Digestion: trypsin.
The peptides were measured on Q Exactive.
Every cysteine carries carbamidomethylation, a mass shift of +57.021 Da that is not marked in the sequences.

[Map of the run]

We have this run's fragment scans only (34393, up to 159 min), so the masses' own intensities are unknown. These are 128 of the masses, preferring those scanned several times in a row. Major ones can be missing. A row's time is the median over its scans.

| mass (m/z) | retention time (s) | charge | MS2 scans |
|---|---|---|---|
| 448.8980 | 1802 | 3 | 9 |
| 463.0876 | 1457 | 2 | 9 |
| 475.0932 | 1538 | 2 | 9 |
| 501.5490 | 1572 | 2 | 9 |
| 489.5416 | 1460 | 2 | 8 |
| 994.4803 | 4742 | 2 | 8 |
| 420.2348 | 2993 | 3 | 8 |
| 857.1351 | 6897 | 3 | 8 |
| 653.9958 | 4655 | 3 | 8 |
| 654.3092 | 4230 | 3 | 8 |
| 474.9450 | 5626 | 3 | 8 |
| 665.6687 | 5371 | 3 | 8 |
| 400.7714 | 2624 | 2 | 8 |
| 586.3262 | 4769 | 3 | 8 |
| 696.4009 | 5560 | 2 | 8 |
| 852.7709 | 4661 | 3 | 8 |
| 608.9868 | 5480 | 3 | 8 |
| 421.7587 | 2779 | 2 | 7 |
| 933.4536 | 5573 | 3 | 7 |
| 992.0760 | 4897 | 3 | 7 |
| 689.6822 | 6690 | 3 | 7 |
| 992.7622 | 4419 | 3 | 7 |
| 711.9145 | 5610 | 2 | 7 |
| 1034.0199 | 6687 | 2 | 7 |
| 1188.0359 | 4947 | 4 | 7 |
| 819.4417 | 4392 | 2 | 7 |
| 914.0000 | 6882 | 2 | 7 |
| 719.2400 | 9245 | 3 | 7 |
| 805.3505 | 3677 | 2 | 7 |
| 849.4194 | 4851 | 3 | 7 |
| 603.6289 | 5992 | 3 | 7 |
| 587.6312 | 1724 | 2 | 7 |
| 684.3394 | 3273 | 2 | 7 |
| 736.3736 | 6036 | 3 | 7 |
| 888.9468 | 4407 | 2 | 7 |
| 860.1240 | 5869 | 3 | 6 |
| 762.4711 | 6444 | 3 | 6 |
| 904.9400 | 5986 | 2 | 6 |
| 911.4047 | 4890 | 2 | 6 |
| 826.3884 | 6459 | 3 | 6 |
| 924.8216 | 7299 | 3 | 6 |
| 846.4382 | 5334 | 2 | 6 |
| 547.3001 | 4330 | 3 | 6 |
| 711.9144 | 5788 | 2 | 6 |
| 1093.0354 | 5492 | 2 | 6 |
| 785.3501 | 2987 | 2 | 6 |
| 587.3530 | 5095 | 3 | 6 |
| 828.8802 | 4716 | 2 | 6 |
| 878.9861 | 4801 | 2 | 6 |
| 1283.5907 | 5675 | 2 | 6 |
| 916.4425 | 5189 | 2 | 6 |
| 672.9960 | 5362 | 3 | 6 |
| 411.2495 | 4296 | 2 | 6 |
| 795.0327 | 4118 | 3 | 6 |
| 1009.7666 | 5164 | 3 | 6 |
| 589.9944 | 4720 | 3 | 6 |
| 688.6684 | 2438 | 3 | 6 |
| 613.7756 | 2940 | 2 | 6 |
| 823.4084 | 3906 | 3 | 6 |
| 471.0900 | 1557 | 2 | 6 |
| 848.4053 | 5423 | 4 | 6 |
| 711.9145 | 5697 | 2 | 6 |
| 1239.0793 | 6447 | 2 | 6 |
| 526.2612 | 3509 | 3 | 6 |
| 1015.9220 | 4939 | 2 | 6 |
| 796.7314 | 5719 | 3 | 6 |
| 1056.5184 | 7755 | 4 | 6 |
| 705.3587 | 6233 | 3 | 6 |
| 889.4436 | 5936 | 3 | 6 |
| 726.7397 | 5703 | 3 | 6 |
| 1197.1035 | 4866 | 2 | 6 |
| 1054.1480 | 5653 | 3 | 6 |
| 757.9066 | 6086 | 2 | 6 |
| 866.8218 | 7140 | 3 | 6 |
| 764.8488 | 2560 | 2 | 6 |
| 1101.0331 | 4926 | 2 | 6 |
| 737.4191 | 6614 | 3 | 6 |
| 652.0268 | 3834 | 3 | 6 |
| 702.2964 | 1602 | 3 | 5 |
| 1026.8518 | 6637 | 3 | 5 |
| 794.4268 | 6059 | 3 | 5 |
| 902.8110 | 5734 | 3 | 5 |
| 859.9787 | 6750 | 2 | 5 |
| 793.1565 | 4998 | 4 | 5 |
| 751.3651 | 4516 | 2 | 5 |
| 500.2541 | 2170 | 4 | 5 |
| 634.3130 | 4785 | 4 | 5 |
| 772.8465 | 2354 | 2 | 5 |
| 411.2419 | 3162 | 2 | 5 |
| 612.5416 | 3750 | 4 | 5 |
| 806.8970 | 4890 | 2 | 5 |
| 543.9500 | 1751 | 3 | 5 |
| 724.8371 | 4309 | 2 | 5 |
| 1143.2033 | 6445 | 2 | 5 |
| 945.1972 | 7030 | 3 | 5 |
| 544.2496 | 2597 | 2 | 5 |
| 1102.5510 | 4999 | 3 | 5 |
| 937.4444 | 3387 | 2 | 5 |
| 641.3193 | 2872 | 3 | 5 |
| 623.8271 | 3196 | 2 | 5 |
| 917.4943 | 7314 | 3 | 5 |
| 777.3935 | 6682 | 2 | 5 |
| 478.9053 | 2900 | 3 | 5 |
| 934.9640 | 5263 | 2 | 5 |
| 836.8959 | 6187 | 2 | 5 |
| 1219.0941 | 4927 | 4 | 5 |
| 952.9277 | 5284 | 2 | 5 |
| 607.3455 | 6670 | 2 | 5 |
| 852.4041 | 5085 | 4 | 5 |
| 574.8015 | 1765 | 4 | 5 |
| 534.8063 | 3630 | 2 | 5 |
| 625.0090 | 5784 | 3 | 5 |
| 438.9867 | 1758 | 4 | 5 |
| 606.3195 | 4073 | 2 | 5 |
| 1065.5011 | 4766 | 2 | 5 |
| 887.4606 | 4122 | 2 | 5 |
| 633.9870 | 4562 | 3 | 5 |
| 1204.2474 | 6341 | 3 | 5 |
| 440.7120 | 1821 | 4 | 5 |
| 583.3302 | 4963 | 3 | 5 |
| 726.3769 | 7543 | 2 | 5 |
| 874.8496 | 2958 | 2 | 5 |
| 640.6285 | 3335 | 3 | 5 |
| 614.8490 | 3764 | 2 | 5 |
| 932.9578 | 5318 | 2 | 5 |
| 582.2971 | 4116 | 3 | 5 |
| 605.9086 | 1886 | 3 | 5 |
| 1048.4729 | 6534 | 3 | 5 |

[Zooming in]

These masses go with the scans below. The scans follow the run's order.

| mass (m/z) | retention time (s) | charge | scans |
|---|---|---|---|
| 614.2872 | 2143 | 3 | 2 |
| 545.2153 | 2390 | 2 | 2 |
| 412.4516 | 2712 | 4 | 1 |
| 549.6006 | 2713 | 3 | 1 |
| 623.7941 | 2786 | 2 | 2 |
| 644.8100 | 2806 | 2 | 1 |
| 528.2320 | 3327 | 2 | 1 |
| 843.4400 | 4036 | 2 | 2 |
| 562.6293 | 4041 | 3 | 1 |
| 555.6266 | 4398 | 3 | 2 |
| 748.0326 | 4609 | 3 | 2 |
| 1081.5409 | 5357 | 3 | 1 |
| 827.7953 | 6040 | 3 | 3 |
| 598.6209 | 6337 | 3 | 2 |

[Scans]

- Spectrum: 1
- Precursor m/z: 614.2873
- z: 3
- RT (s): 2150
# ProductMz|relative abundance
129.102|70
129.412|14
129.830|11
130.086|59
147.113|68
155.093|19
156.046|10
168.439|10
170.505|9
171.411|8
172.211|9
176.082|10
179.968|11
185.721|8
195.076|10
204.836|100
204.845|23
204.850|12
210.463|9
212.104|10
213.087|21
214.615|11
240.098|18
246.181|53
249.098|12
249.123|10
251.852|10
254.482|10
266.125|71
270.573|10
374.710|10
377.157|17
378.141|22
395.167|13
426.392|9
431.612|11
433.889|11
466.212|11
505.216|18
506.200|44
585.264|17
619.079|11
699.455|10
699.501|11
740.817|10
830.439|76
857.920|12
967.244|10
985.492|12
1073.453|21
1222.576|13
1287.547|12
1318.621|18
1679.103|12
Marked peaks: no ion series assigned
Likeliest peptide: unidentified

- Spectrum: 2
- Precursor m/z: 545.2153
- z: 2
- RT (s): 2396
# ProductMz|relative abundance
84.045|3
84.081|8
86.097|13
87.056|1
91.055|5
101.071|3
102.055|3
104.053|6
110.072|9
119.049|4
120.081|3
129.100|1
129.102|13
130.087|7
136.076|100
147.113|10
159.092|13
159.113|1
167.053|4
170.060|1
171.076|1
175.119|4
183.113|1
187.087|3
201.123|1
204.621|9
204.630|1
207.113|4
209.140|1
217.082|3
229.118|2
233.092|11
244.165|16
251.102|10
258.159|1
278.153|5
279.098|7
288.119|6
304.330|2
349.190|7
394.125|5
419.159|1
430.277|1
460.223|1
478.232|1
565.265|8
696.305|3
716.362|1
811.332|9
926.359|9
Marked peaks:
y1: 147.113
y2: 278.153
y3: 349.190
y4: 478.232
y5: 565.265
y6: 696.305
y7: 811.332
y8: 926.359
b2: 279.098
b3: 394.125
y1-H2O: 129.102
y1-NH3: 130.087
y4-H2O: 460.223
a2: 251.102
internal-SE: 217.082
internal-SEA: 288.119
internal-MSEA: 419.159
imm(E-H2O): 84.045
imm(K-NH3): 84.081
imm(E): 102.055
imm(M): 104.053
imm(Y): 136.076
Likeliest peptide: YDDMSEAMK (confident, 99%)

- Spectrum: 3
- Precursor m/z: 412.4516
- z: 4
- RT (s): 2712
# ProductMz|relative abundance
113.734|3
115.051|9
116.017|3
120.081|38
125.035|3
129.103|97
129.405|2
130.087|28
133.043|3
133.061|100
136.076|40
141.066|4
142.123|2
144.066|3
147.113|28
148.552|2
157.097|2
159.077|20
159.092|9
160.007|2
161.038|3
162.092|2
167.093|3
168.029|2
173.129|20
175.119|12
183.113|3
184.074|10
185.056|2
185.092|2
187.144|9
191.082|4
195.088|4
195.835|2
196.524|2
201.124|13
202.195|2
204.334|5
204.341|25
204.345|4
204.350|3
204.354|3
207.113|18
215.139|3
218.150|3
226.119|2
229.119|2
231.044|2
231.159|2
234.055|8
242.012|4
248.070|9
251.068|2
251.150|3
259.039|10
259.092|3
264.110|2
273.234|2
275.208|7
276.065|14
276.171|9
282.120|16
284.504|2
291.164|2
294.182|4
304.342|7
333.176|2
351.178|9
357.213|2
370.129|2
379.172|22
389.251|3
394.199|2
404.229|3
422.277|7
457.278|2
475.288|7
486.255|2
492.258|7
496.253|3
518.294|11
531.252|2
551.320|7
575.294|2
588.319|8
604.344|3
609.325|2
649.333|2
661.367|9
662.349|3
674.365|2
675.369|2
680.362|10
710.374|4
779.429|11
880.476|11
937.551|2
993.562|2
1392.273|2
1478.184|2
Marked peaks:
y1: 147.113
y2: 275.208
y3: 422.277
y4: 551.320
y5: 680.362
y6: 779.429
y7: 880.476
y8: 993.562
b2: 276.065
y1-H2O: 129.103
y1-NH3: 130.087
y5-H2O: 662.349
a2: 248.070
internal-SGH-H2O: 264.110
internal-SGH: 282.120
internal-PSGH: 379.172
internal-PSGHL: 492.258
imm(F): 120.081
imm(C(cam)): 133.043
Likeliest peptide: DCPSGHLTVEEFKK (confident, 99%)

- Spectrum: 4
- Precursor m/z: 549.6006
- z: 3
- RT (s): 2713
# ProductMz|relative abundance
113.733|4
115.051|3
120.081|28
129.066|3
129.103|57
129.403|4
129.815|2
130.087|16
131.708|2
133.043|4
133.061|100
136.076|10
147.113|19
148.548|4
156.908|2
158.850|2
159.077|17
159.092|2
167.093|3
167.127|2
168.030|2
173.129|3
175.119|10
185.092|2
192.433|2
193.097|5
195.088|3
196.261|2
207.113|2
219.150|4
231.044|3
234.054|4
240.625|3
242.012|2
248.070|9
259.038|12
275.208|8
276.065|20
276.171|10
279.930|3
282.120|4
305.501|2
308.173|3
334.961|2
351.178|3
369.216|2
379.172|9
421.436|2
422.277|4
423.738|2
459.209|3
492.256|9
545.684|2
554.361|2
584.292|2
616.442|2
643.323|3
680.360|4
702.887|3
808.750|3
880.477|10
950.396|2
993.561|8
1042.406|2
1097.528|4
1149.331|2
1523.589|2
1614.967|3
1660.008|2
The same neutral mass as scan 3, in a different charge state and at about the same time. Recurring here: that scan's b2, y1, y2, y3, y5, y7 and y8.
Marked peaks:
y1: 147.113
y2: 275.208
y3: 422.277
y5: 680.360
y7: 880.477
y8: 993.561
b2: 276.065
y1-H2O: 129.103
y1-NH3: 130.087
a2: 248.070
internal-SGH: 282.120
internal-GHL: 308.173
internal-PSGH: 379.172
internal-TVEE: 459.209
internal-PSGHL: 492.256
imm(F): 120.081
imm(C(cam)): 133.043
Likeliest peptide: DCPSGHLTVEEFKK (confident, 99%)

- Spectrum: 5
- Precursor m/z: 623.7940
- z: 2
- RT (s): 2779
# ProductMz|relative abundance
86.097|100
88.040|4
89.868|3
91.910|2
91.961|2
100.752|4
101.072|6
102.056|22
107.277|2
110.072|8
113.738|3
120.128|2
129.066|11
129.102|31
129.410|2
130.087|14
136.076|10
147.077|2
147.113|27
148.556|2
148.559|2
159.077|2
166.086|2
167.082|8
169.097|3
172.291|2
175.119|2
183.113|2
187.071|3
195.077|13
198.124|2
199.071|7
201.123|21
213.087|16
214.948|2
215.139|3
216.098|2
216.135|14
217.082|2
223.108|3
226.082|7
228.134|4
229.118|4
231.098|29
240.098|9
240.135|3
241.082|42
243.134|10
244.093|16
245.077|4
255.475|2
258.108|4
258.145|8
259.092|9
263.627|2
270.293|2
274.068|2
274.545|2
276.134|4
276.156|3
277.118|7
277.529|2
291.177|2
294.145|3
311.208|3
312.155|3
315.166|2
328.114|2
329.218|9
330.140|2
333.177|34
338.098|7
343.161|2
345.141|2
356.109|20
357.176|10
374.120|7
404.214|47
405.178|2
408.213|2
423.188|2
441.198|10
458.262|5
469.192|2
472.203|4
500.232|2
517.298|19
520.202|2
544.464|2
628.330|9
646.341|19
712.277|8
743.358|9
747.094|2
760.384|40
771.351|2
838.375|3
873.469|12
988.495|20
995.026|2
Marked peaks:
y1: 147.113
y2: 276.156
y3: 333.177
y4: 404.214
y5: 517.298
y6: 646.341
y7: 760.384
y8: 873.469
y9: 988.495
b2: 259.092
b3: 374.120
y1-H2O: 129.102
y1-NH3: 130.087
y2-H2O: 258.145
y3-H2O: 315.166
y6-H2O: 628.330
y7-NH3: 743.358
b2-H2O: 241.082
b3-H2O: 356.109
b4-H2O: 469.192
b6-H2O: 712.277
a1: 102.056
a2: 231.098
internal-AG-CO: 101.072
internal-AG: 129.066
internal-GE-CO: 159.077
internal-GE: 187.071
internal-DL-CO: 201.123
internal-EI-CO: 215.139
internal-NE-CO: 216.098
internal-ED-CO: 217.082
internal-NE-H2O: 226.082
internal-LN: 228.134
internal-DL: 229.118
internal-AGE-H2O: 240.098
internal-EI: 243.134
internal-NE: 244.093
internal-ED: 245.077
internal-AGE: 258.108
internal-DLN: 343.161
internal-LNE: 357.176
internal-EDLN: 472.203
imm(L/I): 86.097
imm(D): 88.040
Likeliest peptide: EEDLNEIAGEK (confident, 99%)

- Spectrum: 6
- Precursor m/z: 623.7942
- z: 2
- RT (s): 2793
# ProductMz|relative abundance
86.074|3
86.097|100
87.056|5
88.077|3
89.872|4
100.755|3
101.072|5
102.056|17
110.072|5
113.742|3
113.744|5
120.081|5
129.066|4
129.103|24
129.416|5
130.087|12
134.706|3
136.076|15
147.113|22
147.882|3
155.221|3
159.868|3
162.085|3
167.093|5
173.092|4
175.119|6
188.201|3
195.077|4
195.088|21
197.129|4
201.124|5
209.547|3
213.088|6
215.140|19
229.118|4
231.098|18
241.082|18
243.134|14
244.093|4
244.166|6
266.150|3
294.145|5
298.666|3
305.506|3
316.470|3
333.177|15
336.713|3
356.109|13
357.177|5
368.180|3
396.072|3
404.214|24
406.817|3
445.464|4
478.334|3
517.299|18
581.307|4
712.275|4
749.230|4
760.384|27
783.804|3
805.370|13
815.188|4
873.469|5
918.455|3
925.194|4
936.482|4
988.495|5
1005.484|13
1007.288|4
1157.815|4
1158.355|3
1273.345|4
Same precursor as scan 5 and at about the same time. The peaks in common include scan 5's y1, y3, y4, y5, y7, y8 and y9.
Marked peaks:
y1: 147.113
y3: 333.177
y4: 404.214
y5: 517.299
y7: 760.384
y8: 873.469
y9: 988.495
y1-H2O: 129.103
y1-NH3: 130.087
b2-H2O: 241.082
b3-H2O: 356.109
b6-H2O: 712.275
a1: 102.056
a2: 231.098
internal-AG-CO: 101.072
internal-AG: 129.066
internal-DL-CO: 201.124
internal-EI-CO: 215.140
internal-DL: 229.118
internal-EI: 243.134
internal-NE: 244.093
internal-LNE: 357.177
imm(L/I): 86.097
imm(N): 87.056
Likeliest peptide: EEDLNEIAGEK (confident, 99%)

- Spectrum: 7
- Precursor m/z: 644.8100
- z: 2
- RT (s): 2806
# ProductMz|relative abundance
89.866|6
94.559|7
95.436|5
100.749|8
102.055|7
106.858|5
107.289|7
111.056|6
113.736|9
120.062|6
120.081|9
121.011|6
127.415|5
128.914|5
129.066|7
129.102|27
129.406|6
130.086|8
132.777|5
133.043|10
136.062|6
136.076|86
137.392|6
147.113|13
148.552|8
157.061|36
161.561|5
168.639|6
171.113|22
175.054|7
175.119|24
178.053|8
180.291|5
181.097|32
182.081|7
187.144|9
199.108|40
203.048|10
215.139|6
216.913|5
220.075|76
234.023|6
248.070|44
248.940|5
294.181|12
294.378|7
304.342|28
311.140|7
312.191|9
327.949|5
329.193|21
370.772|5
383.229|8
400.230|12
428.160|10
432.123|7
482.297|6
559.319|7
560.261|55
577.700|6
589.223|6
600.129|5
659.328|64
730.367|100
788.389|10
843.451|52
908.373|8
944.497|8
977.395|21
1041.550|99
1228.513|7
Marked peaks:
y1: 175.119
y3: 329.193
y4: 400.230
y5: 560.261
y6: 659.328
y7: 730.367
y8: 843.451
y9: 944.497
y10: 1041.550
b2: 248.070
b4-H2O: 428.160
a1: 133.043
a2: 220.075
internal-AV: 171.113
internal-PT-H2O: 181.097
internal-TI-CO: 187.144
internal-PT: 199.108
internal-TI: 215.139
internal-PTI-H2O: 294.181
internal-PTI: 312.191
internal-PTIA: 383.229
internal-PTIAV: 482.297
Likeliest peptide: CSPTIAVCAPGR (confident, 99%)

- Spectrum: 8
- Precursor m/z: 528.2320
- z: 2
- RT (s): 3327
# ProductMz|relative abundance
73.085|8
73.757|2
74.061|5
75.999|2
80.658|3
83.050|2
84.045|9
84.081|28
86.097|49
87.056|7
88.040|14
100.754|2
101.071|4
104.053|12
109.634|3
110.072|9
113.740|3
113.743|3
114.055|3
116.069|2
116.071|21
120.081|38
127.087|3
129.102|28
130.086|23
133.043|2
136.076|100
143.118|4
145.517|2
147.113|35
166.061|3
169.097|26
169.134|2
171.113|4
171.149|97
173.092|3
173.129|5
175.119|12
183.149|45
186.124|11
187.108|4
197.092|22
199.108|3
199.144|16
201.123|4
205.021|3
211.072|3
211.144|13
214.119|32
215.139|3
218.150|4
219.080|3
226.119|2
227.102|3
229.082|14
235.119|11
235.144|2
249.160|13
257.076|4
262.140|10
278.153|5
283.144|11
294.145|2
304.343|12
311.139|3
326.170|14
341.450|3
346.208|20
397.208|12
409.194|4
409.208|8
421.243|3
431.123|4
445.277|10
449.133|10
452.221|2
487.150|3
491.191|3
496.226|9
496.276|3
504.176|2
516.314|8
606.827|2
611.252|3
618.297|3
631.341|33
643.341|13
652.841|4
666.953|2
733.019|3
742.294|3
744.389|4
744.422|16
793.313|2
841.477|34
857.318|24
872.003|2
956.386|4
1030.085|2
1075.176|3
Marked peaks:
y1: 147.113
y2: 278.153
y3: 409.194
y4: 496.226
y5: 611.252
y6: 742.294
y7: 857.318
y8: 956.386
b2: 199.144
y1-H2O: 129.102
y1-NH3: 130.086
a2: 171.149
internal-DMDS: 449.133
imm(K-NH3): 84.081
imm(D): 88.040
imm(M): 104.053
Likeliest peptide: VVDMDSMMK (confident, 99%)

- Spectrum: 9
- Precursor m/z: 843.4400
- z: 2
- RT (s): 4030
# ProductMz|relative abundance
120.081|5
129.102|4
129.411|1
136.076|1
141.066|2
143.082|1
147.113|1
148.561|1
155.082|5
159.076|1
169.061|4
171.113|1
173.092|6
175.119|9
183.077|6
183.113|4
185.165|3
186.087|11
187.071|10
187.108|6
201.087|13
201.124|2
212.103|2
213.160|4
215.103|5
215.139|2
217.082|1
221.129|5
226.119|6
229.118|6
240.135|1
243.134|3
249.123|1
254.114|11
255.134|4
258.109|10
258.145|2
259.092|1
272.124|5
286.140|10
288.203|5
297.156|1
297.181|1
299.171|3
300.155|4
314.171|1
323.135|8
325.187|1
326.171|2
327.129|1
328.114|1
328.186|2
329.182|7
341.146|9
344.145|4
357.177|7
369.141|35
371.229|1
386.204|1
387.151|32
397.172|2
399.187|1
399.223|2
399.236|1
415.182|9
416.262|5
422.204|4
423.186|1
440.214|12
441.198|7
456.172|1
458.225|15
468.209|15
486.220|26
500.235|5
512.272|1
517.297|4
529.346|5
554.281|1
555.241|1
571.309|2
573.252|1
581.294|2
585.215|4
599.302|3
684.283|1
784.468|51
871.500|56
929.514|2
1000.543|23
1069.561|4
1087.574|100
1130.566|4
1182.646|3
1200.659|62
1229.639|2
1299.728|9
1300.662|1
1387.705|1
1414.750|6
Marked peaks:
y1: 175.119
y2: 288.203
y3: 416.262
y4: 529.346
y7: 784.468
y8: 871.500
y9: 1000.543
y10: 1087.574
y11: 1200.659
y12: 1299.728
y13: 1414.750
b2: 201.087
b3: 272.124
b4: 387.151
b5: 486.220
b6: 599.302
y3-NH3: 399.236
y10-H2O: 1069.561
y11-H2O: 1182.646
b2-H2O: 183.077
b3-H2O: 254.114
b4-H2O: 369.141
b5-H2O: 468.209
b6-H2O: 581.294
a2: 173.092
a5: 458.225
a6: 571.309
internal-SA-H2O: 141.066
internal-AA: 143.082
internal-SA: 159.076
internal-IS-H2O: 183.113
internal-VI-CO: 185.165
internal-AD: 187.071
internal-DV-CO: 187.108
internal-IS: 201.124
internal-VI: 213.160
internal-DV: 215.103
internal-SE: 217.082
internal-AAD: 258.109
internal-ADV: 286.140
internal-DVI: 328.186
internal-AADV: 357.177
internal-ADVI: 399.223
Likeliest peptide: EAADVISESPSALQLR (confident, 99%)

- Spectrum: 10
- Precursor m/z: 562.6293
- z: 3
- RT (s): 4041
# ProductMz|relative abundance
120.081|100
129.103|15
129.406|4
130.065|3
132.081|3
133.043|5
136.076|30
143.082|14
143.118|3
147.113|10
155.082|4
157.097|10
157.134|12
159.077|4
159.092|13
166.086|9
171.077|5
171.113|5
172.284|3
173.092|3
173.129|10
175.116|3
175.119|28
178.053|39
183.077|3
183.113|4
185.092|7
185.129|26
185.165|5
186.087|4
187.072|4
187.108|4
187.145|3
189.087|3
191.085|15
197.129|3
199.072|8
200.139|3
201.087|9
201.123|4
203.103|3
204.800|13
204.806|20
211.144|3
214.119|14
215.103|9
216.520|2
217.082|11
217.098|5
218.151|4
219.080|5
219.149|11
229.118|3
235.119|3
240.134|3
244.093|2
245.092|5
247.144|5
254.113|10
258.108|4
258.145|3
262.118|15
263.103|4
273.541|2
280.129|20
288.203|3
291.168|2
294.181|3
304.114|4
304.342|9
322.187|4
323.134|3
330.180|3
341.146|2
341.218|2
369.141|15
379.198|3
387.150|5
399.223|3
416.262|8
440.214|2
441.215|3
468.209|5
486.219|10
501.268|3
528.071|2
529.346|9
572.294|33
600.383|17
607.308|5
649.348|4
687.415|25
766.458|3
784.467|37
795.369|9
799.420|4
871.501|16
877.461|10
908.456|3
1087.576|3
The same neutral mass as scan 9, at another charge and at about the same time. Recurring here: scan 9's b5, y1, y2, y3, y4, y7, y8 and y10.
Marked peaks:
y1: 175.119
y2: 288.203
y3: 416.262
y4: 529.346
y5: 600.383
y6: 687.415
y7: 784.467
y8: 871.501
y10: 1087.576
b2: 201.087
b4: 387.150
b5: 486.219
y7-H2O: 766.458
b2-H2O: 183.077
b3-H2O: 254.113
b4-H2O: 369.141
b5-H2O: 468.209
a2: 173.092
internal-AAD: 258.108
internal-SES: 304.114
internal-ADVI: 399.223
Likeliest peptide: EAADVISESPSALQLR (confident, 99%)

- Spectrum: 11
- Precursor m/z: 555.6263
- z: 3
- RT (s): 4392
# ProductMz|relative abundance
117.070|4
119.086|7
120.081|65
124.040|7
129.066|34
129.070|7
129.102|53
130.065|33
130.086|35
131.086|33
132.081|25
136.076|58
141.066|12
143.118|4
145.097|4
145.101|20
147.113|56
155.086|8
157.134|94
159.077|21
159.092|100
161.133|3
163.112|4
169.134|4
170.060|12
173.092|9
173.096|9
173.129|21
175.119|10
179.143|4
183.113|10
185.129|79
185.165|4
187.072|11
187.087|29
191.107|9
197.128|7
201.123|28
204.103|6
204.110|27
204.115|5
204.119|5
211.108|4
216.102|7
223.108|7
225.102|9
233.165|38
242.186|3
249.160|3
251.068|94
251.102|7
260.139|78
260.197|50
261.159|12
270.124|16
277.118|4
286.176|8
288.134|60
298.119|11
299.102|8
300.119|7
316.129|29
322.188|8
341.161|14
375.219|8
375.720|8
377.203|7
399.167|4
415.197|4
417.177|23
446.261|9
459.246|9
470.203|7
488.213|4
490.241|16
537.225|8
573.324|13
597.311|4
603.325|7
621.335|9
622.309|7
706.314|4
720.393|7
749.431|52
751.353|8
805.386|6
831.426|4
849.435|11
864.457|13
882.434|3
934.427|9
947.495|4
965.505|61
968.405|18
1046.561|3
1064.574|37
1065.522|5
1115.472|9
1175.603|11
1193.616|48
Marked peaks:
y1: 147.113
y2: 260.197
y4: 446.261
y6: 749.431
y6^2+: 375.219
y7: 864.457
y8: 965.505
y9: 1064.574
y10: 1193.616
y10^2+: 597.311
b2: 185.129
b3: 286.176
y1-H2O: 129.102
y1-NH3: 130.086
y2-H2O: 242.186
y8-H2O: 947.495
y9-H2O: 1046.561
y10-H2O: 1175.603
a2: 157.134
internal-TWE-H2O: 399.167
internal-WEV: 415.197
internal-TWE: 417.177
internal-ATWE: 488.213
internal-FRGE: 490.241
imm(F): 120.081
imm(W): 159.092
Likeliest peptide: IATWEVTDFRGELK (confident, 99%)

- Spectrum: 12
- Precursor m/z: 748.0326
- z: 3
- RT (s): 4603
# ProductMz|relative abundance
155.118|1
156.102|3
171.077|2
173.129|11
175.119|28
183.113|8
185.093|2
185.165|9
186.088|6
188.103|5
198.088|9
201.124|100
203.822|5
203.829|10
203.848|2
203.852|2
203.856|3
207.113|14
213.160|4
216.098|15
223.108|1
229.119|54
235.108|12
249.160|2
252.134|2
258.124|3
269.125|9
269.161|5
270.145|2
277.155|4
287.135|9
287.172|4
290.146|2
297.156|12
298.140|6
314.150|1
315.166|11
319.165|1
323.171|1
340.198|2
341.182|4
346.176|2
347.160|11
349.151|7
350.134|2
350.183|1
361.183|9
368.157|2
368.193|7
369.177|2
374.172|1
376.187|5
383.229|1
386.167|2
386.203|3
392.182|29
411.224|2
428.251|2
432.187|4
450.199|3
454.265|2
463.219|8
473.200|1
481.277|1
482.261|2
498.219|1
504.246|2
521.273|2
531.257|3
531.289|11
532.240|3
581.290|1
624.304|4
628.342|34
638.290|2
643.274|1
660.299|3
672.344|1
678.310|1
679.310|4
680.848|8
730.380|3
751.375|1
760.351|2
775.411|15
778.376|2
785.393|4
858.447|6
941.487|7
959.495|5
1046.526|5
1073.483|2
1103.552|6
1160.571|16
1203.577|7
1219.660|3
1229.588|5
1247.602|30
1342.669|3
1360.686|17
Marked peaks:
y1: 175.119
y3: 361.183
y5: 531.289
y6: 628.342
b2: 229.119
b3: 392.182
y2-NH3: 287.135
b3-H2O: 374.172
a2: 201.124
internal-LSGG: 315.166
Likeliest peptide: DLYQNVVLSGGSTM[Oxidation]MPGIGER picked at isotope +2 (unlikely, 25%); else DLYQNVVLSGGSTMM[Oxidation]PGIGER picked at isotope +2 (unlikely, 15%)
Same sequence; the site is what is uncertain.

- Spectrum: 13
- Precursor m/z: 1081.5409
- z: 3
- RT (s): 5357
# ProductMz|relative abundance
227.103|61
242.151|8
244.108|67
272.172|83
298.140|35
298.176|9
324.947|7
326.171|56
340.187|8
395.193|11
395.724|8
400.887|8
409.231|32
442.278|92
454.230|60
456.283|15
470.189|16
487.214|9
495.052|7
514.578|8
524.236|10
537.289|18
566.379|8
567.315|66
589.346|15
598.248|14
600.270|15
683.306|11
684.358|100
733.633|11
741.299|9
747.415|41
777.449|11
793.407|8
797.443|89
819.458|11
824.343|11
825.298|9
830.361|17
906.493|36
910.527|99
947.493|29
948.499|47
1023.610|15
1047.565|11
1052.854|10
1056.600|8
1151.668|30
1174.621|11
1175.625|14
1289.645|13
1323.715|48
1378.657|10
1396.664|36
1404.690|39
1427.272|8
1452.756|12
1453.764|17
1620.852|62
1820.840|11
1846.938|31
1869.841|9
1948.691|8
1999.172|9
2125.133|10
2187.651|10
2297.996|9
Marked peaks:
y2: 272.172
y3: 409.231
y4: 537.289
y5: 684.358
y6: 797.443
y7: 910.527
y8: 1023.610
y9: 1151.668
y11: 1323.715
y12: 1452.756
y14: 1620.852
y16: 1846.938
b3: 326.171
b5: 567.315
b7: 777.449
b8: 906.493
b12: 1396.664
b12-H2O: 1378.657
a3: 298.176
internal-EP: 227.103
internal-LQ: 242.151
internal-EPA: 298.140
internal-PIE: 340.187
internal-PEPA: 395.193
internal-PDLQ: 454.230
internal-PAEGD: 470.189
internal-PEPAE: 524.236
internal-PAEGDQ: 598.248
internal-PIEME: 600.270
y12 13C: 1453.764
Likeliest peptide: IPDLQPIEMETEPEPAEGDQIIIFQHPR (confident, 98%)
Likely also present: GWVDNWNDQVEAGTFPGRI (2+), giving b2 244.108, y4 442.278, y5 589.346, y7 747.415, y9 947.493, y11 1174.621, y12 1289.645

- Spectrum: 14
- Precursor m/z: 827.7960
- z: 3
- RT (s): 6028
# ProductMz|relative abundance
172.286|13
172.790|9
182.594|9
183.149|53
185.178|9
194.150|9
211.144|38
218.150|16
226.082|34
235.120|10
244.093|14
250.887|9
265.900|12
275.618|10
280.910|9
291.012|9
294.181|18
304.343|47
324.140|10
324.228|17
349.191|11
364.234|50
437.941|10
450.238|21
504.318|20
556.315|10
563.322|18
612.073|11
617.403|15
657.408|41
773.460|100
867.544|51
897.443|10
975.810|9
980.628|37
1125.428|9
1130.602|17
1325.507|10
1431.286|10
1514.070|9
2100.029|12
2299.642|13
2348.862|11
Marked peaks:
y2: 218.150
y3: 349.191
y4: 450.238
y5: 563.322
y7: 773.460
y10: 1130.602
b3: 364.234
b6: 657.408
b8: 867.544
b9: 980.628
internal-PI-CO: 183.149
internal-PI: 211.144
internal-NE-H2O: 226.082
internal-HP: 235.120
internal-NE: 244.093
internal-PPV: 294.181
internal-PIL: 324.228
internal-PPVPI: 504.318
internal-PLLTM: 556.315
internal-PPVPIL: 617.403
Likeliest peptide: LLHPPVPILQNEGNWPLLTMAK (probable, 90%)

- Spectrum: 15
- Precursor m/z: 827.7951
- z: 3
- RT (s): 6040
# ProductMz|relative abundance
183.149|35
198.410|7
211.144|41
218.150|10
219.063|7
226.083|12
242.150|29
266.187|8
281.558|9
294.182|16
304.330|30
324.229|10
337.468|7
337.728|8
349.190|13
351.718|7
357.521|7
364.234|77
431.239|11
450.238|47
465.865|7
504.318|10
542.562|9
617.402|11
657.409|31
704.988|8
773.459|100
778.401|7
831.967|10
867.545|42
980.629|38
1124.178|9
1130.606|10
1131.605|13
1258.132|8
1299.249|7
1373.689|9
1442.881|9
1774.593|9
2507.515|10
The same precursor as scan 14 and at about the same time. The peaks in common include scan 14's b6, b8, b9, y2, y3, y4, y7 and y10.
Marked peaks:
y2: 218.150
y3: 349.190
y4: 450.238
y7: 773.459
y10: 1130.606
y12: 1373.689
b3: 364.234
b6: 657.409
b8: 867.545
b9: 980.629
internal-PI-CO: 183.149
internal-PI: 211.144
internal-LQ: 242.150
internal-PPV: 294.182
internal-PIL: 324.229
internal-HPPV: 431.239
internal-PPVPI: 504.318
internal-PPVPIL: 617.402
y10 13C: 1131.605
Likeliest peptide: LLHPPVPILQNEGNWPLLTMAK (probable, 90%)

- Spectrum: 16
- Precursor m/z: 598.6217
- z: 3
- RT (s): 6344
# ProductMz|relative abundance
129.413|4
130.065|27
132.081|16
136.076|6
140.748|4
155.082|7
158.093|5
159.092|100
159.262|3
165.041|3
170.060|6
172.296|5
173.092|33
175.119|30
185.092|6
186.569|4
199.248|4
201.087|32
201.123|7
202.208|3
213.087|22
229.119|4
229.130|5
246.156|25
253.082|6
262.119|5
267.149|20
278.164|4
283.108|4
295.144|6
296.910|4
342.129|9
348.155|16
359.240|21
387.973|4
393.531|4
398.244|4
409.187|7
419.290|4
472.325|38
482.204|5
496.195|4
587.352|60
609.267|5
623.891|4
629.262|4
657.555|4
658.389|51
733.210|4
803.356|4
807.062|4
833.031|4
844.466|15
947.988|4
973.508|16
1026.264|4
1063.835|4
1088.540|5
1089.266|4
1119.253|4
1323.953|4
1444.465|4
Marked peaks:
y1: 175.119
y2: 246.156
y3: 359.240
y4: 472.325
y5: 587.352
y6: 658.389
y7: 844.466
y8: 973.508
y9: 1088.540
b2: 201.087
b3: 348.155
b5: 609.267
y1-NH3: 158.093
y2-NH3: 229.130
a2: 173.092
internal-PD-CO: 185.092
internal-DL-CO: 201.123
internal-PD: 213.087
internal-DL: 229.119
internal-FN: 262.119
internal-FF-CO: 267.149
internal-FF: 295.144
internal-PDE: 342.129
internal-FFN: 409.187
imm(W): 159.092
Likeliest peptide: AEFFNPDEWADLIAR (confident, 99%)

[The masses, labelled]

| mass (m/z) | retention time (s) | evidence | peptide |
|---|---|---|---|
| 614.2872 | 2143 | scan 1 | unassigned |
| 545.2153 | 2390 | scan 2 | YDDMSEAMK |
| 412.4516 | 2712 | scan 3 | DCPSGHLTVEEFKK |
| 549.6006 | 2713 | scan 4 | DCPSGHLTVEEFKK |
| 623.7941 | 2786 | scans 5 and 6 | EEDLNEIAGEK |
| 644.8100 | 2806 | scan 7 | CSPTIAVCAPGR |
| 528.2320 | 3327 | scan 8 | VVDMDSMMK |
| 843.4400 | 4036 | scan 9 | EAADVISESPSALQLR |
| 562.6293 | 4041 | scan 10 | EAADVISESPSALQLR |
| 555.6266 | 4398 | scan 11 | IATWEVTDFRGELK |
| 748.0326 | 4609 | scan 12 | DLYQNVVLSGGSTM[Oxidation]MPGIGER picked at isotope +2 (only a guess) |
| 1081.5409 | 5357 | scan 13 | IPDLQPIEMETEPEPAEGDQIIIFQHPR |
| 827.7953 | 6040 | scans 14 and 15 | LLHPPVPILQNEGNWPLLTMAK |
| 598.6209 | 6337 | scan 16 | AEFFNPDEWADLIAR |